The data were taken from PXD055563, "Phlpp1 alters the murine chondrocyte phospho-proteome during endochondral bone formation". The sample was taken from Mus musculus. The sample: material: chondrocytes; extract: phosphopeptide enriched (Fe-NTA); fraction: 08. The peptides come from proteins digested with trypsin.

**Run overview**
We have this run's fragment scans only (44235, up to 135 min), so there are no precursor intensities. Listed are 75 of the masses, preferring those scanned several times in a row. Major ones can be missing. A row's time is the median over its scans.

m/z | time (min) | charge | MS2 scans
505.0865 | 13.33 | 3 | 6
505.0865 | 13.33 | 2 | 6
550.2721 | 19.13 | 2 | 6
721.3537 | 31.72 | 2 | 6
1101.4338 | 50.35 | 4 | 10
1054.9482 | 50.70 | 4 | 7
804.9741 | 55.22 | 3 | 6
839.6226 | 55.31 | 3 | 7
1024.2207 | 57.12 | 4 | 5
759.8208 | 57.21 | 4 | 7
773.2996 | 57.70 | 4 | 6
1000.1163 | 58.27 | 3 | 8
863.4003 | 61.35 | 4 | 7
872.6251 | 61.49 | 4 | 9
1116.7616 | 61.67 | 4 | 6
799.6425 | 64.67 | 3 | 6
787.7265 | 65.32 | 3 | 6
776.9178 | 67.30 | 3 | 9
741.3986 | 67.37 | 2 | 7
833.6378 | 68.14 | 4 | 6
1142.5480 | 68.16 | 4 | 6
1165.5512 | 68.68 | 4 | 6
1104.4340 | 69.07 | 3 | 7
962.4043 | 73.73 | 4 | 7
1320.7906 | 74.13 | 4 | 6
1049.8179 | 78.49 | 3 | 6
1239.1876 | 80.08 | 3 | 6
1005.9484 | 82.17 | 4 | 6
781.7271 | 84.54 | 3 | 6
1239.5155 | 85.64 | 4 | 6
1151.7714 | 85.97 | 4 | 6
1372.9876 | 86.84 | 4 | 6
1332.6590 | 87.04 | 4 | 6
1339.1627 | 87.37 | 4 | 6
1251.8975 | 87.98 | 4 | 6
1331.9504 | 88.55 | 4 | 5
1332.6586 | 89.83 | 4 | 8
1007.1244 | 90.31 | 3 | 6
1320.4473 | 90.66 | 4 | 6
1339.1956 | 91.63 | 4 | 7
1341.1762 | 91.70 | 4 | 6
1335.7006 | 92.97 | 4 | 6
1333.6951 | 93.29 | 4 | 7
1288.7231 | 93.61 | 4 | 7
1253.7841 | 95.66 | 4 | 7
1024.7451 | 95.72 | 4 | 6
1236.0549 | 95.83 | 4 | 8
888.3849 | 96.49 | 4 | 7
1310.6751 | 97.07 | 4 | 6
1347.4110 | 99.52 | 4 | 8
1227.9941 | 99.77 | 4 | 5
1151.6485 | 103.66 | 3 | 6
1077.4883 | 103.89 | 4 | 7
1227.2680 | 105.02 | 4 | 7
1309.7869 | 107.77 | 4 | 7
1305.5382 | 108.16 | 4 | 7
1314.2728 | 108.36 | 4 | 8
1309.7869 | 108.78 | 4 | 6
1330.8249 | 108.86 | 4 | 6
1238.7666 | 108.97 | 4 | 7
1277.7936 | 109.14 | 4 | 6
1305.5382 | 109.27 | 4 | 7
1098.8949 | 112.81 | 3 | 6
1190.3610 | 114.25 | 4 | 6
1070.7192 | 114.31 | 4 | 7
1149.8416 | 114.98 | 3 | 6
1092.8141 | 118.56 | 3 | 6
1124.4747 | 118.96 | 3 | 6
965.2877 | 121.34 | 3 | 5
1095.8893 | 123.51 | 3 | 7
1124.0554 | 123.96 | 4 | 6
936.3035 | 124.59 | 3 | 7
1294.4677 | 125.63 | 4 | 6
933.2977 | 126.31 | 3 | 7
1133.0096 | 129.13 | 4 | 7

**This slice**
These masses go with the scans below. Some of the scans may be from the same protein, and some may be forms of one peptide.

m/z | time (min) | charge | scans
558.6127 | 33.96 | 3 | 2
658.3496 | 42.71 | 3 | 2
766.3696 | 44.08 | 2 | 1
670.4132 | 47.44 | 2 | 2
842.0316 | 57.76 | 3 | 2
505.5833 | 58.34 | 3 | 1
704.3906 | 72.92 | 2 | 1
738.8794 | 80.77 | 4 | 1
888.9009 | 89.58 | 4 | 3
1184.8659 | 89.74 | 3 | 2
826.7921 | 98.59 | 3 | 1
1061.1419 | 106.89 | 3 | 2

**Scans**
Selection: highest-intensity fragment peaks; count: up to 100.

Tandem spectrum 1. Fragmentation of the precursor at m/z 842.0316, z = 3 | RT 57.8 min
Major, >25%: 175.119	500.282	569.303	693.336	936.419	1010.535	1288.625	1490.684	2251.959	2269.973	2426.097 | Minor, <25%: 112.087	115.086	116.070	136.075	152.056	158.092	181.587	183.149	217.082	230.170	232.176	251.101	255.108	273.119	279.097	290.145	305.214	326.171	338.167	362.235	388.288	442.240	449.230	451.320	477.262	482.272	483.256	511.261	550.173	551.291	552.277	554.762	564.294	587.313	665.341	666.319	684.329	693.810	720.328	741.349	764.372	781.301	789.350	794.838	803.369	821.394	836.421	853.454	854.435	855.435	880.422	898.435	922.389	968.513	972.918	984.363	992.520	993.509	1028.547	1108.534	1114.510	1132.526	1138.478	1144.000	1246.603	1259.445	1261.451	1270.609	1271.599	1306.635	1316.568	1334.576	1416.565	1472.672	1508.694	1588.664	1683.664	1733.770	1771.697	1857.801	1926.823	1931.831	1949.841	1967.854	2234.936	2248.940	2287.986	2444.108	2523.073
Suggested sequence: (tmtpro)-GDSEAGDSDYDLGRDS(ph)PIDR
Match confidence: 0.99
Source protein: Protocadherin 18 (Pcdh18, Q8VHR0)
Peaks accounted for:
R-NH3 immonium 112.087
Y immonium 136.075
y1-NH3 158.092
y1 175.119
SE internal 217.082
DY-CO internal 251.101
y2-NH3 273.119
DY internal 279.097
y2 290.145
cleaved tag 305.214
PID internal 326.171
b1 362.235
DLGR internal 442.240
y8-H3PO4²⁺ 449.230
b2 477.262
y4-H2O 482.272
y4-NH3 483.256
y4 500.282
y9²⁺ 554.762
b3 564.294
y5-H3PO4 569.303
a4 665.341
y6-H3PO4 684.329
b4 693.336
y11²⁺ 693.810
b5 764.372
y13²⁺ 794.838
b6 821.394
b7 936.419
y9-H3PO4 1010.535
b9 1138.478
y11-H3PO4 1288.625
b11 1416.565
y13-H3PO4 1490.684
y13 1588.664
y16-H3PO4 1733.770
b15 1857.801
b16-H3PO4 1926.823
y18-H3PO4 1949.841
b18 2234.936

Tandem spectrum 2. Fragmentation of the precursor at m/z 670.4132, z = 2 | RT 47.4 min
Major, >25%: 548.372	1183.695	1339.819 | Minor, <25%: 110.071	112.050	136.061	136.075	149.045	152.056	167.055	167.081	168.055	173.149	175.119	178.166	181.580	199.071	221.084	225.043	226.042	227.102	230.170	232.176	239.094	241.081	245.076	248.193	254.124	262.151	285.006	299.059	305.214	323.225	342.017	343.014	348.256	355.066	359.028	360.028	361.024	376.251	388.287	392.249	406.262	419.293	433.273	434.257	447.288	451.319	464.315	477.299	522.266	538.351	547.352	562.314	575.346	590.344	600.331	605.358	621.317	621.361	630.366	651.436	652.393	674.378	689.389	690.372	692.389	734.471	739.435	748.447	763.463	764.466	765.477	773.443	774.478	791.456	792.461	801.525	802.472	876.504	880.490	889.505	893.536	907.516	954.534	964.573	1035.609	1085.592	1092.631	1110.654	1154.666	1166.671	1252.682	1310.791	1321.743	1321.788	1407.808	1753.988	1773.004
Suggested sequence: (tmtpro)-AAQNISK(tmtpro)
Match confidence: 0.99
Source protein: Prohibitin-2 (Phb2, O35129)
Peaks accounted for:
cleaved tag 305.214
a1 348.256
b1 376.251
a2 419.293
b2 447.288
y1 451.319
y2 538.351
a3 547.352
b3 575.346
y3 651.436
b4 689.389
y4-NH3 748.447
y4 765.477
a5 774.478
b5 802.472
y5-NH3 876.504
b6 889.505
y5 893.536
y6 964.573
parent 1339.819

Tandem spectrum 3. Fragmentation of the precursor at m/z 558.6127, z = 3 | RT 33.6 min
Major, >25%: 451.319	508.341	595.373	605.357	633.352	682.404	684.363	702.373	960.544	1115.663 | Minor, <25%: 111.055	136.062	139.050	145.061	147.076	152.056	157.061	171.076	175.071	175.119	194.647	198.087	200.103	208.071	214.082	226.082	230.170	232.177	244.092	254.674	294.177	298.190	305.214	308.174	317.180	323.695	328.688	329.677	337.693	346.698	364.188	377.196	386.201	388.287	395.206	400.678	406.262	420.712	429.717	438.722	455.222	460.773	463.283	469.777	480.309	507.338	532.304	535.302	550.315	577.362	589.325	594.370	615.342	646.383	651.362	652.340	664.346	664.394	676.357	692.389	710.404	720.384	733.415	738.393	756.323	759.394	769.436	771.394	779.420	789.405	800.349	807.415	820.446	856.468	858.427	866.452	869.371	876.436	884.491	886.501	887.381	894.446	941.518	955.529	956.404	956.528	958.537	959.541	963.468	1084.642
Suggested sequence: (tmtpro)-TGSTS(ph)SSSSGK(tmtpro)
Match confidence: 0.45
Could also be: (tmtpro)-TGST(ph)SSSSSGK(tmtpro) (0.30); (tmtpro)-TGS(ph)TSSSSSGK(tmtpro) (0.15); (tmtpro)-TGSTSS(ph)SSSGK(tmtpro) (0.10)
The peaks do not settle the modification site.
Source protein: Echinoderm microtubule-associated protein-like 1 (Eml1, Q05BC3)
Peaks accounted for, assuming the first:
y2²⁺ 254.674
y3²⁺ 298.190
cleaved tag 305.214
b1 406.262
y1 451.319
b2 463.283
y2 508.341
b3-H2O 532.304
b3 550.315
y3-H2O 577.362
y3 595.373
b4-H2O 633.352
b4 651.362
y4-H2O 664.394
y4 682.404
b5-H3PO4 720.384
y5 769.436
b5-H2O 800.349
b6-H3PO4 807.415
y6 856.468
b6-H2O 887.381
b7-H3PO4 894.446

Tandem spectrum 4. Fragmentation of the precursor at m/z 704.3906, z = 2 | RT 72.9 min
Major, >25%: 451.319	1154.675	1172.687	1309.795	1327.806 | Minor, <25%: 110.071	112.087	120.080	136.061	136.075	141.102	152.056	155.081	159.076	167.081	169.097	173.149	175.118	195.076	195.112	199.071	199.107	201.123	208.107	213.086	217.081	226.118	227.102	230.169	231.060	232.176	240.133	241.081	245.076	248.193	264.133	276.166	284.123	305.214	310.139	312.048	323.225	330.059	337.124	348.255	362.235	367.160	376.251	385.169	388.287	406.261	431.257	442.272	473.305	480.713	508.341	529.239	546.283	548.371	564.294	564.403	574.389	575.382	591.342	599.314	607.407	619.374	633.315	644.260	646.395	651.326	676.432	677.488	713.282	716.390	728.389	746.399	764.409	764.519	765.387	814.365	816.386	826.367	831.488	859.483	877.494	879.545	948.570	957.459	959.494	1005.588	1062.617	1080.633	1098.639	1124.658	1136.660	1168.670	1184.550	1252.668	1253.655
Suggested sequence: (tmtpro)-GS(ph)DSLIK(tmtpro)
Match confidence: 0.90
Could also be: (tmtpro)-GS(ph)DSIIK(tmtpro) (0.10)
I/L variants: identical fragment masses.
Source protein: Prohibitin-2 (Phb2, O35129)
Peaks accounted for, assuming the first:
cleaved tag 305.214
b1 362.235
b2-H3PO4 431.257
y1 451.319
b2 529.239
b3-H3PO4 546.283
y2 564.403
b4-H3PO4 633.315
b3 644.260
y3 677.488
b4-H2O 713.282
b5-H3PO4 746.399
y4 764.519
b5-H2O 826.367
b6-H3PO4 859.483
y5 879.545
y6-H3PO4 948.570
b6 957.459

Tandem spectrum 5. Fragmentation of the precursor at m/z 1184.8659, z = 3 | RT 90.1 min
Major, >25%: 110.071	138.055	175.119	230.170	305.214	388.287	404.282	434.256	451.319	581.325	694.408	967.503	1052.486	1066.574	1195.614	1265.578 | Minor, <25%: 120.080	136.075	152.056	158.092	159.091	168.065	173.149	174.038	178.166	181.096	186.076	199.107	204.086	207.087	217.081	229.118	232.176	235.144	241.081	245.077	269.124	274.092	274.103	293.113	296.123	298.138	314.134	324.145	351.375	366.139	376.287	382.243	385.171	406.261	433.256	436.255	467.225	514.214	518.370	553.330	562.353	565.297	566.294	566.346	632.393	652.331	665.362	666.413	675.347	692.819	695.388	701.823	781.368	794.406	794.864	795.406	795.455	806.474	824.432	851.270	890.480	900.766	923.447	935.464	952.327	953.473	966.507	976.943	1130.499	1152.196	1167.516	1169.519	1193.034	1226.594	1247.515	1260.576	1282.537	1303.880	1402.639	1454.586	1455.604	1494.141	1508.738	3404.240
Suggested sequence: (tmtpro)-EFITGDVEPTDAESAWHS(ph)ENEEEDK(tmtpro)
Match confidence: 0.99
Source protein: Nucleosome assembly protein 1-like 4 (Nap1l4, Q78ZA7)
Peaks accounted for:
H immonium 110.071
F immonium 120.080
W immonium 159.091
PT-H2O internal 181.096
PT internal 199.107
TD internal 217.081
VE internal 229.118
ED internal 245.077
TGD internal 274.103
PTD-H2O internal 296.123
cleaved tag 305.214
PTD internal 314.134
WH internal 324.145
PTDA internal 385.171
a1 406.261
b1 434.256
y1 451.319
PTDAE internal 514.214
a2 553.330
y2 566.346
b2 581.325
a3 666.413
b3 694.408
y3 695.388
y9-H3PO4²⁺ 701.823
y10-H3PO4²⁺ 794.864
b4 795.455
y4 824.432
y5-H2O 935.464
y5 953.473
b6 967.503
b7 1066.574
y17-H3PO4²⁺ 1130.499
parent-H3PO4³⁺ 1152.196
b8 1195.614
y8-H3PO4 1265.578
y9-H3PO4 1402.639
b11 1508.738

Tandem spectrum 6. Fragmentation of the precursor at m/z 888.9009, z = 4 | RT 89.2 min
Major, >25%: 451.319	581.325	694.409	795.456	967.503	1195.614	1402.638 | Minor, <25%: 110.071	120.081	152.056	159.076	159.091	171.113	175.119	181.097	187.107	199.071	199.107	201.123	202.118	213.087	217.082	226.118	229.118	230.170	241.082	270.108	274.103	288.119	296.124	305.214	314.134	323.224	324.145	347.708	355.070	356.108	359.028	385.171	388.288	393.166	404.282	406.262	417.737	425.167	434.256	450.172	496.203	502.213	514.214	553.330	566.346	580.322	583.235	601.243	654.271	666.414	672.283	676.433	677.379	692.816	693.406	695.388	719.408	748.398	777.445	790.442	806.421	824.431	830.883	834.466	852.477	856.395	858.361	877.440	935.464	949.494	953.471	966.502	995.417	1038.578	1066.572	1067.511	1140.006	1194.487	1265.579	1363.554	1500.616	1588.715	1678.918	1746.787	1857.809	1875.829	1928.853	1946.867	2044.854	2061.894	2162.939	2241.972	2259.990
Same neutral mass as scan 5, at another charge. Recurring here: scan 5's b6, b7, b8, y1, y2, y3, y4 and y5.
Suggested sequence: (tmtpro)-EFITGDVEPTDAESAWHS(ph)ENEEEDK(tmtpro)
Match confidence: 0.99
Source protein: Nucleosome assembly protein 1-like 4 (Nap1l4, Q78ZA7)
Peaks accounted for:
H immonium 110.071
F immonium 120.081
TG internal 159.076
W immonium 159.091
PT-CO internal 171.113
PT-H2O internal 181.097
TD-H2O internal 199.071
PT internal 199.107
VE-CO internal 201.123
TD internal 217.082
VE internal 229.118
TDA-H2O internal 270.108
TGD internal 274.103
TDA internal 288.119
PTD-H2O internal 296.124
cleaved tag 305.214
PTD internal 314.134
WH internal 324.145
PTDA internal 385.171
a1 406.262
b1 434.256
y1 451.319
PTDAE internal 514.214
a2 553.330
y2 566.346
b2 581.325
PTDAES internal 601.243
a3 666.414
y3-H2O 677.379
b3 694.409
y3 695.388
b4-H2O 777.445
b4 795.456
y4-H2O 806.421
y4 824.431
b5-H2O 834.466
b5 852.477
y5-H2O 935.464
b6-H2O 949.494
y5 953.471
b6 967.503
a7 1038.578
b7 1066.572
y6 1067.511
b8 1195.614
y8-H3PO4 1265.579
y8 1363.554
y9-H3PO4 1402.638
y9 1500.616
y10-H3PO4 1588.715
y12-H3PO4 1746.787
y13-H3PO4 1875.829
y14-H3PO4 1946.867
y14 2044.854
y15-H3PO4 2061.894
y16-H3PO4 2162.939
y17-H3PO4 2259.990

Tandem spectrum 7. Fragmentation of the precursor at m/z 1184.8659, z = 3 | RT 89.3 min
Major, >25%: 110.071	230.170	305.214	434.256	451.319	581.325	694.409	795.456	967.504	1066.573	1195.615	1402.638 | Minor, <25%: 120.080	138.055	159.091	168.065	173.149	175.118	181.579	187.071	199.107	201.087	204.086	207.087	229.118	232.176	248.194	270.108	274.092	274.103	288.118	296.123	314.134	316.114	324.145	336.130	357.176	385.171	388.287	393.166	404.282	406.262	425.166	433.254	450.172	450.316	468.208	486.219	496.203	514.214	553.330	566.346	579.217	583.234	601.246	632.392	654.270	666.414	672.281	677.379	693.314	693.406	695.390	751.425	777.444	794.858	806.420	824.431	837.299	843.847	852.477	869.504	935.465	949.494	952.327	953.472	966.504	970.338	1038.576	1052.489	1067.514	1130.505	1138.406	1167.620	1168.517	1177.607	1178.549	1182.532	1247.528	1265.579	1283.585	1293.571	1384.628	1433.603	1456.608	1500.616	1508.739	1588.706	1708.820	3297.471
Same precursor as scan 5. The peaks in common include scan 5's b7, b8, b11, y1, y2, y3, y4 and y5.
Suggested sequence: (tmtpro)-EFITGDVEPTDAESAWHS(ph)ENEEEDK(tmtpro)
Match confidence: 0.99
Source protein: Nucleosome assembly protein 1-like 4 (Nap1l4, Q78ZA7)
Peaks accounted for:
H immonium 110.071
F immonium 120.080
W immonium 159.091
DA internal 187.071
PT internal 199.107
AE internal 201.087
VE internal 229.118
TDA-H2O internal 270.108
TGD internal 274.103
TDA internal 288.118
PTD-H2O internal 296.123
cleaved tag 305.214
PTD internal 314.134
DAE internal 316.114
WH internal 324.145
PTDA internal 385.171
a1 406.262
b1 434.256
y1 451.319
PTDAE internal 514.214
a2 553.330
y2 566.346
b2 581.325
PTDAES internal 601.246
a3 666.414
y3-H2O 677.379
b3 694.409
y3 695.390
b4-H2O 777.444
y10-H3PO4²⁺ 794.858
b4 795.456
y4-H2O 806.420
y4 824.431
y10²⁺ 843.847
b5 852.477
y5-H2O 935.465
b6-H2O 949.494
y5 953.472
b6 967.504
a7 1038.576
b7 1066.573
y6 1067.514
y17-H3PO4²⁺ 1130.505
a8 1167.620
b8-H2O 1177.607
y7-H2O 1178.549
b8 1195.615
y8-H3PO4 1265.579
y9-H3PO4 1402.638
y9 1500.616
b11 1508.739
y10-H3PO4 1588.706
b13 1708.820

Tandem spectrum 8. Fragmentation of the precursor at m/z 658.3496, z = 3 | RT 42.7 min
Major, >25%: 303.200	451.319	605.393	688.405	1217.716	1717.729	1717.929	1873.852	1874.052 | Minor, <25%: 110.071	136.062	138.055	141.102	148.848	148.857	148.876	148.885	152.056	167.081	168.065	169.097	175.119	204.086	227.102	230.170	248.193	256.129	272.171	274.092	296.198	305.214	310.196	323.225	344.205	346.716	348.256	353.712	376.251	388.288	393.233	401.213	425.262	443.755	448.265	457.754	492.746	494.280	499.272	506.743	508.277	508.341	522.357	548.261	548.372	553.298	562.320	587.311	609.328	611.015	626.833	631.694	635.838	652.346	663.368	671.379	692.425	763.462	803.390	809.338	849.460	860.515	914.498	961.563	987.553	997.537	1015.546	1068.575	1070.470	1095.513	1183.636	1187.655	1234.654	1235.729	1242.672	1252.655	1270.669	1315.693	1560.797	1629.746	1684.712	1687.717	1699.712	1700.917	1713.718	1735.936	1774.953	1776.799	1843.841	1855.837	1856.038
Suggested sequence: (tmtpro)-RSAS(ph)PETPASPGK(tmtpro)
Match confidence: 0.99
Source protein: Pro-interleukin-16 (Il16, O54824)
Peaks accounted for:
PAS internal 256.129
y3²⁺ 303.200
cleaved tag 305.214
b3²⁺ 310.196
y4²⁺ 346.716
b5-H3PO4²⁺ 393.233
y1 451.319
b6-H3PO4²⁺ 457.754
b6²⁺ 506.743
b7-H3PO4²⁺ 508.277
y2 508.341
b7-H2O²⁺ 548.261
y3 605.393
b10-H3PO4²⁺ 635.838
parent-H2O³⁺ 652.346
b4-H3PO4 688.405
y4 692.425
y5 763.462
y6 860.515
b6-H3PO4 914.498
y7 961.563
b7-H3PO4 1015.546
b7-H2O 1095.513
b9-H3PO4 1183.636
y9 1187.655
b10-H3PO4 1270.669

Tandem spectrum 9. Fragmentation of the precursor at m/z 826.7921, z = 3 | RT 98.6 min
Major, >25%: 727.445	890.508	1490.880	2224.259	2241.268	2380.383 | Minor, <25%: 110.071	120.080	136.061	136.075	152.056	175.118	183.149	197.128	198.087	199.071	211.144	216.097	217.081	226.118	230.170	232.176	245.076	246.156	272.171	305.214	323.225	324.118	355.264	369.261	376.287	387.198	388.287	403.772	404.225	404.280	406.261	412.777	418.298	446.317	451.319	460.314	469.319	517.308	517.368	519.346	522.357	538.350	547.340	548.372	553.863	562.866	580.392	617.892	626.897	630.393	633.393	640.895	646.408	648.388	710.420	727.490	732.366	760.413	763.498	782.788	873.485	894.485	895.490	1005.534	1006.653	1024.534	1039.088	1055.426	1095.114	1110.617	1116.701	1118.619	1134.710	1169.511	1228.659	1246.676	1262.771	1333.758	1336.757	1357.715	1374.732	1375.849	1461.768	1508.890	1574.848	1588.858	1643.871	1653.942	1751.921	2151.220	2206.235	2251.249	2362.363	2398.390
Suggested sequence: (tmtpro)-K(tmtpro)S(ph)LSQQLDYPILGTAR
Match confidence: 0.98
Source protein: Pro-interleukin-16 (Il16, O54824)
Peaks accounted for:
Y immonium 136.075
y1 175.118
PI-CO internal 183.149
SQ-H2O internal 198.087
PI internal 211.144
SQ internal 216.097
y2 246.156
cleaved tag 305.214
b1²⁺ 369.261
y4-NH3 387.198
b2-H3PO4²⁺ 403.772
y4 404.225
b3-H3PO4²⁺ 460.314
y5 517.308
y6 630.393
y7-NH3 710.420
y7 727.445
y8-NH3 873.485
y8 890.508
y9 1005.534
b4-H3PO4 1006.653
y10 1118.619
b5-H3PO4 1134.710
y11-H2O 1228.659
y11 1246.676
b6-H3PO4 1262.771
y12-NH3 1357.715
y12 1374.732
b7-H3PO4 1375.849
y13 1461.768
b8-H3PO4 1490.880
y14 1574.848
b8 1588.858
y15-H3PO4 1643.871
b9-H3PO4 1653.942
b9 1751.921

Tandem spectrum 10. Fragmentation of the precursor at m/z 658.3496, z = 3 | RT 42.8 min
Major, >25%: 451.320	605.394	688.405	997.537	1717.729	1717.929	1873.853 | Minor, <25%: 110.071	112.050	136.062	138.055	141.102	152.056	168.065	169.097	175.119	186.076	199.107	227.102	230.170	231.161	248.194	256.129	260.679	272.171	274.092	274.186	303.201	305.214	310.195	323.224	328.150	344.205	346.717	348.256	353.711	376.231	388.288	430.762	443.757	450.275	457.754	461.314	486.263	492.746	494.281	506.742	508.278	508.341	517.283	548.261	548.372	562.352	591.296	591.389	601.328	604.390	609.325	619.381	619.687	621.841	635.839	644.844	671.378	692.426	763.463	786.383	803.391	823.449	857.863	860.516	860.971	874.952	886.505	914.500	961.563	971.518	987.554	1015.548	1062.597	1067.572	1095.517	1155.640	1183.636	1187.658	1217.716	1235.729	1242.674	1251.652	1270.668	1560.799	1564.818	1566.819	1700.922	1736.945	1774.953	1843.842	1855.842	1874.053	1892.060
The same precursor as scan 8 and at about the same time. Recurring here: that scan's y3, y3²⁺, y4, y4²⁺, y5, y6, y7 and y9.
Suggested sequence: (tmtpro)-RSAS(ph)PETPASPGK(tmtpro)
Match confidence: 0.99
Source protein: Pro-interleukin-16 (Il16, O54824)
Peaks accounted for:
PA-CO internal 141.102
PA internal 169.097
TP internal 199.107
PE internal 227.102
b1²⁺ 231.161
PAS internal 256.129
y3²⁺ 303.201
cleaved tag 305.214
b3²⁺ 310.195
PET internal 328.150
y4²⁺ 346.717
y6²⁺ 430.762
y1 451.320
b6-H3PO4²⁺ 457.754
b1 461.314
b6²⁺ 506.742
b7-H3PO4²⁺ 508.278
y2 508.341
b7-H2O²⁺ 548.261
a3 591.389
y3 605.394
b3 619.381
b10-H3PO4²⁺ 635.839
b4-H3PO4 688.405
y4 692.426
y5 763.463
b4 786.383
y6 860.516
b6-H3PO4 914.500
y7 961.563
b7-H3PO4 1015.548
b7-H2O 1095.517
b9-H3PO4 1183.636
y9 1187.658
b10-H3PO4 1270.668

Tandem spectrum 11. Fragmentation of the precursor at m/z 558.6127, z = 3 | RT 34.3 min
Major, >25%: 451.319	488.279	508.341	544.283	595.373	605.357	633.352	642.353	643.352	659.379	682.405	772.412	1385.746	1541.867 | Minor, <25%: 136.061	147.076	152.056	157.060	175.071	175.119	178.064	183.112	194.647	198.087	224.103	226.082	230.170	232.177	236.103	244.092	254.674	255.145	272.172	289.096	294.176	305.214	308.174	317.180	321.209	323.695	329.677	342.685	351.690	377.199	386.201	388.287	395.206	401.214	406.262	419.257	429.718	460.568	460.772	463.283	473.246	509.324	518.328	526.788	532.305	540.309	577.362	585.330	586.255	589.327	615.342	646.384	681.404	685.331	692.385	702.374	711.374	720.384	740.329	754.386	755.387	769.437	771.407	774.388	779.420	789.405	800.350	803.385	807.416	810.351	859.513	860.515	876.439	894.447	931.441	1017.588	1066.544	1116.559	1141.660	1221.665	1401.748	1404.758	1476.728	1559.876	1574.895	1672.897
Suggested sequence: (tmtpro)-TGS(ph)TSSSSSGK(tmtpro)
Match confidence: 0.90
Could also be: (tmtpro)-TGST(ph)SSSSSGK(tmtpro) (0.05)
The peaks do not settle the modification site.
Source protein: Echinoderm microtubule-associated protein-like 1 (Eml1, Q05BC3)
Peaks accounted for, assuming the first:
y2²⁺ 254.674
cleaved tag 305.214
b1 406.262
y1 451.319
b2 463.283
y2 508.341
b3-H3PO4 532.305
y3-H2O 577.362
y3 595.373
b4-H3PO4 633.352
y4 682.405
b5-H3PO4 720.384
y5 769.437
b5-H2O 800.350
b6-H3PO4 807.416
b7-H3PO4 894.447

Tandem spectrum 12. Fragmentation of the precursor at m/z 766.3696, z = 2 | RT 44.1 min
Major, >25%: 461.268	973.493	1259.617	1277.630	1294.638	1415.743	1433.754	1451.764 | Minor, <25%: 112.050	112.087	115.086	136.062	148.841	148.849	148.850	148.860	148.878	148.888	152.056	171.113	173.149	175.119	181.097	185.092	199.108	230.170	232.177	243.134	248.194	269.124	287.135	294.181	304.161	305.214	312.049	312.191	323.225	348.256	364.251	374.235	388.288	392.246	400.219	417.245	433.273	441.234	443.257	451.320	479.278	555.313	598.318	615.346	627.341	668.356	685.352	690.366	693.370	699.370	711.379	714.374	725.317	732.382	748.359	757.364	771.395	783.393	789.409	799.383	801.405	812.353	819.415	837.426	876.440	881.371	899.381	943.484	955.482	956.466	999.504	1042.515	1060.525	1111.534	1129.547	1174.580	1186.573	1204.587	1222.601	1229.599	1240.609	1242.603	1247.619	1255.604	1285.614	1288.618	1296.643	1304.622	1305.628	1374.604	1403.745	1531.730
Suggested sequence: (tmtpro)-SS(ph)PSSSPTLER
Match confidence: 0.98
Source protein: Protocadherin 18 (Pcdh18, Q8VHR0)
Peaks accounted for:
R-NH3 immonium 112.087
y1 175.119
y2-NH3 287.135
PTL-H2O internal 294.181
y2 304.161
cleaved tag 305.214
PTL internal 312.191
a1 364.251
b1 392.246
y3-NH3 400.219
y3 417.245
PTLE internal 441.234
b2-H3PO4 461.268
y5-NH3 598.318
y5 615.346
y6-NH3 685.352
b4-H2O 725.317
b5-H3PO4 732.382
parent-H2O²⁺ 757.364
y7-H2O 771.395
y7 789.409
b5-H2O 812.353
b6-H3PO4 819.415
y8 876.440
b6-H2O 899.381
y9-H2O 955.482
y9-NH3 956.466
y9 973.493
y10-H3PO4 1042.515
parent 1531.730

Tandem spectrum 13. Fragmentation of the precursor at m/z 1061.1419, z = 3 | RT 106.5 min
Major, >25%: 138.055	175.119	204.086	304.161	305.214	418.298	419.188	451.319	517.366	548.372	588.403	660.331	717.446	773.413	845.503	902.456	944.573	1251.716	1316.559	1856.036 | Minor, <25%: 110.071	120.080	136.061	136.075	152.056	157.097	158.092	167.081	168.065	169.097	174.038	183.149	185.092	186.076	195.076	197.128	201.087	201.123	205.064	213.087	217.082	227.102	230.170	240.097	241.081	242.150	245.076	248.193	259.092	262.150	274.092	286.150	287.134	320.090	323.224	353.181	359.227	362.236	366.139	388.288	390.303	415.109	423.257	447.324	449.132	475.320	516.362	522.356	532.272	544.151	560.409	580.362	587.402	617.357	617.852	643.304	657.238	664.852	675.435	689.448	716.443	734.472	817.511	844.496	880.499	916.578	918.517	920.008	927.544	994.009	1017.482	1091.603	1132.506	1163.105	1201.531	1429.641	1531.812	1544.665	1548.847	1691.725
Suggested sequence: (tmtpro)-LVAEQVM(ox)GDEFDLDS(ph)DDELQIDER
Match confidence: 0.99
Source protein: Histone lysine demethylase PHF8 (Phf8, Q80TJ7)
Peaks accounted for:
F immonium 120.080
y1-NH3 158.092
y1 175.119
AE internal 201.087
M(ox)G internal 205.064
DE-CO internal 217.082
LQ internal 242.150
DE internal 245.076
y2-H2O 286.150
y2-NH3 287.134
y2 304.161
cleaved tag 305.214
M(ox)GD internal 320.090
a1 390.303
b1 418.298
y3 419.188
M(ox)GDE internal 449.132
b2 517.366
y4 532.272
a3 560.409
b3 588.403
y5-NH3 643.304
y5 660.331
a4 689.448
b4 717.446
y6 773.413
a5 817.511
b5 845.503
y7 902.456
a6 916.578
b6-NH3 927.544
b6 944.573
y8 1017.482
b7 1091.603
y9 1132.506
y10-H3PO4 1201.531
y11-H3PO4 1316.559
y12-H3PO4 1429.641
y13-H3PO4 1544.665
y14-H3PO4 1691.725

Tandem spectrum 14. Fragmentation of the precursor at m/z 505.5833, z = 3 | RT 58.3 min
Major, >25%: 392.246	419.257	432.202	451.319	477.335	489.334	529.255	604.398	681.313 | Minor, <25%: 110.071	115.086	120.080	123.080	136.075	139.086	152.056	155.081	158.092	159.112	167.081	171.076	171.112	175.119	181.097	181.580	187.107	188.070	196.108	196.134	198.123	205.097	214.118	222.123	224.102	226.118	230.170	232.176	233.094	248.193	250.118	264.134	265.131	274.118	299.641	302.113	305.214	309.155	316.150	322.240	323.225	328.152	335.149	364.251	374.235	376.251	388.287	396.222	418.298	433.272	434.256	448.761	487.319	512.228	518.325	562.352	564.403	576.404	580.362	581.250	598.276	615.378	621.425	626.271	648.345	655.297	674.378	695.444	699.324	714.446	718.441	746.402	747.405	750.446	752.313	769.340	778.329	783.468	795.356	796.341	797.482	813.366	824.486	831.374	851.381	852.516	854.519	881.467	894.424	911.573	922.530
Suggested sequence: (tmtpro)-SIVNTS(ph)PPC(cam)R
Match confidence: 0.99
Source protein: RNA-binding protein 33 (Rbm33, Q9CXK9)
Peaks accounted for:
y1-NH3 158.092
y1 175.119
y4²⁺ 265.131
y5-H3PO4²⁺ 299.641
cleaved tag 305.214
y2 335.149
a1 364.251
b1 392.246
y3 432.202
a2 477.335
b2-H2O 487.319
y4-NH3 512.228
y4 529.255
a3 576.404
y5-H3PO4 598.276
b3 604.398
y6-H3PO4 699.324
b4 718.441
y7-H3PO4 813.366

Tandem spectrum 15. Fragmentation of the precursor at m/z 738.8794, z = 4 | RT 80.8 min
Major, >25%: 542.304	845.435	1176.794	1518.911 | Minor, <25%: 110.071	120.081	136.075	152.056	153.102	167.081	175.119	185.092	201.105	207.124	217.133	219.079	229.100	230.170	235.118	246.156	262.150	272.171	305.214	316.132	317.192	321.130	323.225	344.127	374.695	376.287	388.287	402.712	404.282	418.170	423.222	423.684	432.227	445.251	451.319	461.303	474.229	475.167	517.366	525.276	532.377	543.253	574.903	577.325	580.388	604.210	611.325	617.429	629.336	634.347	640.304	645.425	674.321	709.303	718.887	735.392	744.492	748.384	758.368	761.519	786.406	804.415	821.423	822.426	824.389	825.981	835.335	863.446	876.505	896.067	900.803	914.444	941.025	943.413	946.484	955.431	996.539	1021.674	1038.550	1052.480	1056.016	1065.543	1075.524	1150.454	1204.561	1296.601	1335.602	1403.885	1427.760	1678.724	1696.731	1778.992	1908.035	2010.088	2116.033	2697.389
Suggested sequence: (tmtpro)-VLQVK(tmtpro)PMDMEETPHS(ph)PQAAR
Match confidence: 0.99
Source protein: RNA-binding protein 33 (Rbm33, Q9CXK9)
Peaks accounted for:
H immonium 110.071
y1 175.119
PM-CO internal 201.105
PH-CO internal 207.124
PM internal 229.100
PH internal 235.118
y2 246.156
cleaved tag 305.214
y3 317.192
PMD internal 344.127
y7-H3PO4²⁺ 374.695
a1 376.287
b1 404.282
y8-H3PO4²⁺ 423.222
y7²⁺ 423.684
y4 445.251
PMDM internal 475.167
b2 517.366
y5-NH3 525.276
VK(tmtpro) internal 532.377
y5 542.304
b5-NH3²⁺ 580.388
PMDME internal 604.210
y6-H3PO4 611.325
a3 617.429
b3 645.425
y6 709.303
b4 744.492
y7-H3PO4 748.384
b9²⁺ 825.981
y8-H3PO4 845.435
y8 943.413
y9-H3PO4 946.484
b12-H2O²⁺ 996.539
y16-H3PO4²⁺ 1056.016
y10-H3PO4 1075.524
b5 1176.794
y11-H3PO4 1204.561
y12-H3PO4 1335.602
y15-H3PO4 1678.724
b12 2010.088

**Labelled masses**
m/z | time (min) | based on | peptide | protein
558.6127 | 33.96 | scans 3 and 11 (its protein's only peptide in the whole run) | (tmtpro)-TGS(ph)TSSSSSGK(tmtpro) (site uncertain) | Eml1 (rests on one peptide)
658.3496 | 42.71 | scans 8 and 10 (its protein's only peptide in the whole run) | (tmtpro)-RSAS(ph)PETPASPGK(tmtpro) | Il16 (rests on one peptide)
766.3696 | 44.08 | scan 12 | (tmtpro)-SS(ph)PSSSPTLER | Pcdh18
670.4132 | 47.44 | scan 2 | (tmtpro)-AAQNISK(tmtpro) | Phb2
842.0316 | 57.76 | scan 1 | (tmtpro)-GDSEAGDSDYDLGRDS(ph)PIDR | Pcdh18
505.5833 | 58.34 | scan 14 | (tmtpro)-SIVNTS(ph)PPC(cam)R | Rbm33
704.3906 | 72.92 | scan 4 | (tmtpro)-GS(ph)DSLIK(tmtpro) | Phb2
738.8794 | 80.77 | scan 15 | (tmtpro)-VLQVK(tmtpro)PMDMEETPHS(ph)PQAAR | Rbm33
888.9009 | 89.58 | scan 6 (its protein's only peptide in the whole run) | (tmtpro)-EFITGDVEPTDAESAWHS(ph)ENEEEDK(tmtpro) | Nap1l4 (rests on one peptide)
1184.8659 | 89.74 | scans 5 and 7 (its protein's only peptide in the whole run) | (tmtpro)-EFITGDVEPTDAESAWHS(ph)ENEEEDK(tmtpro) | Nap1l4 (rests on one peptide)
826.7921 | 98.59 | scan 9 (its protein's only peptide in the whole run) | (tmtpro)-K(tmtpro)S(ph)LSQQLDYPILGTAR | Il16 (rests on one peptide)
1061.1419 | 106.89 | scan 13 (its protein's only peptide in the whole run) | (tmtpro)-LVAEQVM(ox)GDEFDLDS(ph)DDELQIDER | Phf8 (rests on one peptide)

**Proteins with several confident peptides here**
- Scans 1 and 12: 2 peptides of Protocadherin 18 (Pcdh18, Q8VHR0). These scans cover residues 777-787 and 875-894 of its 1134 residues.
- Scans 2 and 4: 2 peptides of Prohibitin-2 (Phb2, O35129). These scans cover residues 256-262 and 290-296 of its 299 residues.
- Scans 8, 9 and 10: 2 peptides of Pro-interleukin-16 (Il16, O54824). These scans cover residues 174-189 and 677-689 of its 1322 residues.
- Scans 14 and 15: 2 peptides of RNA-binding protein 33 (Rbm33, Q9CXK9). These scans cover residues 787-796 and 988-1007 of its 1231 residues.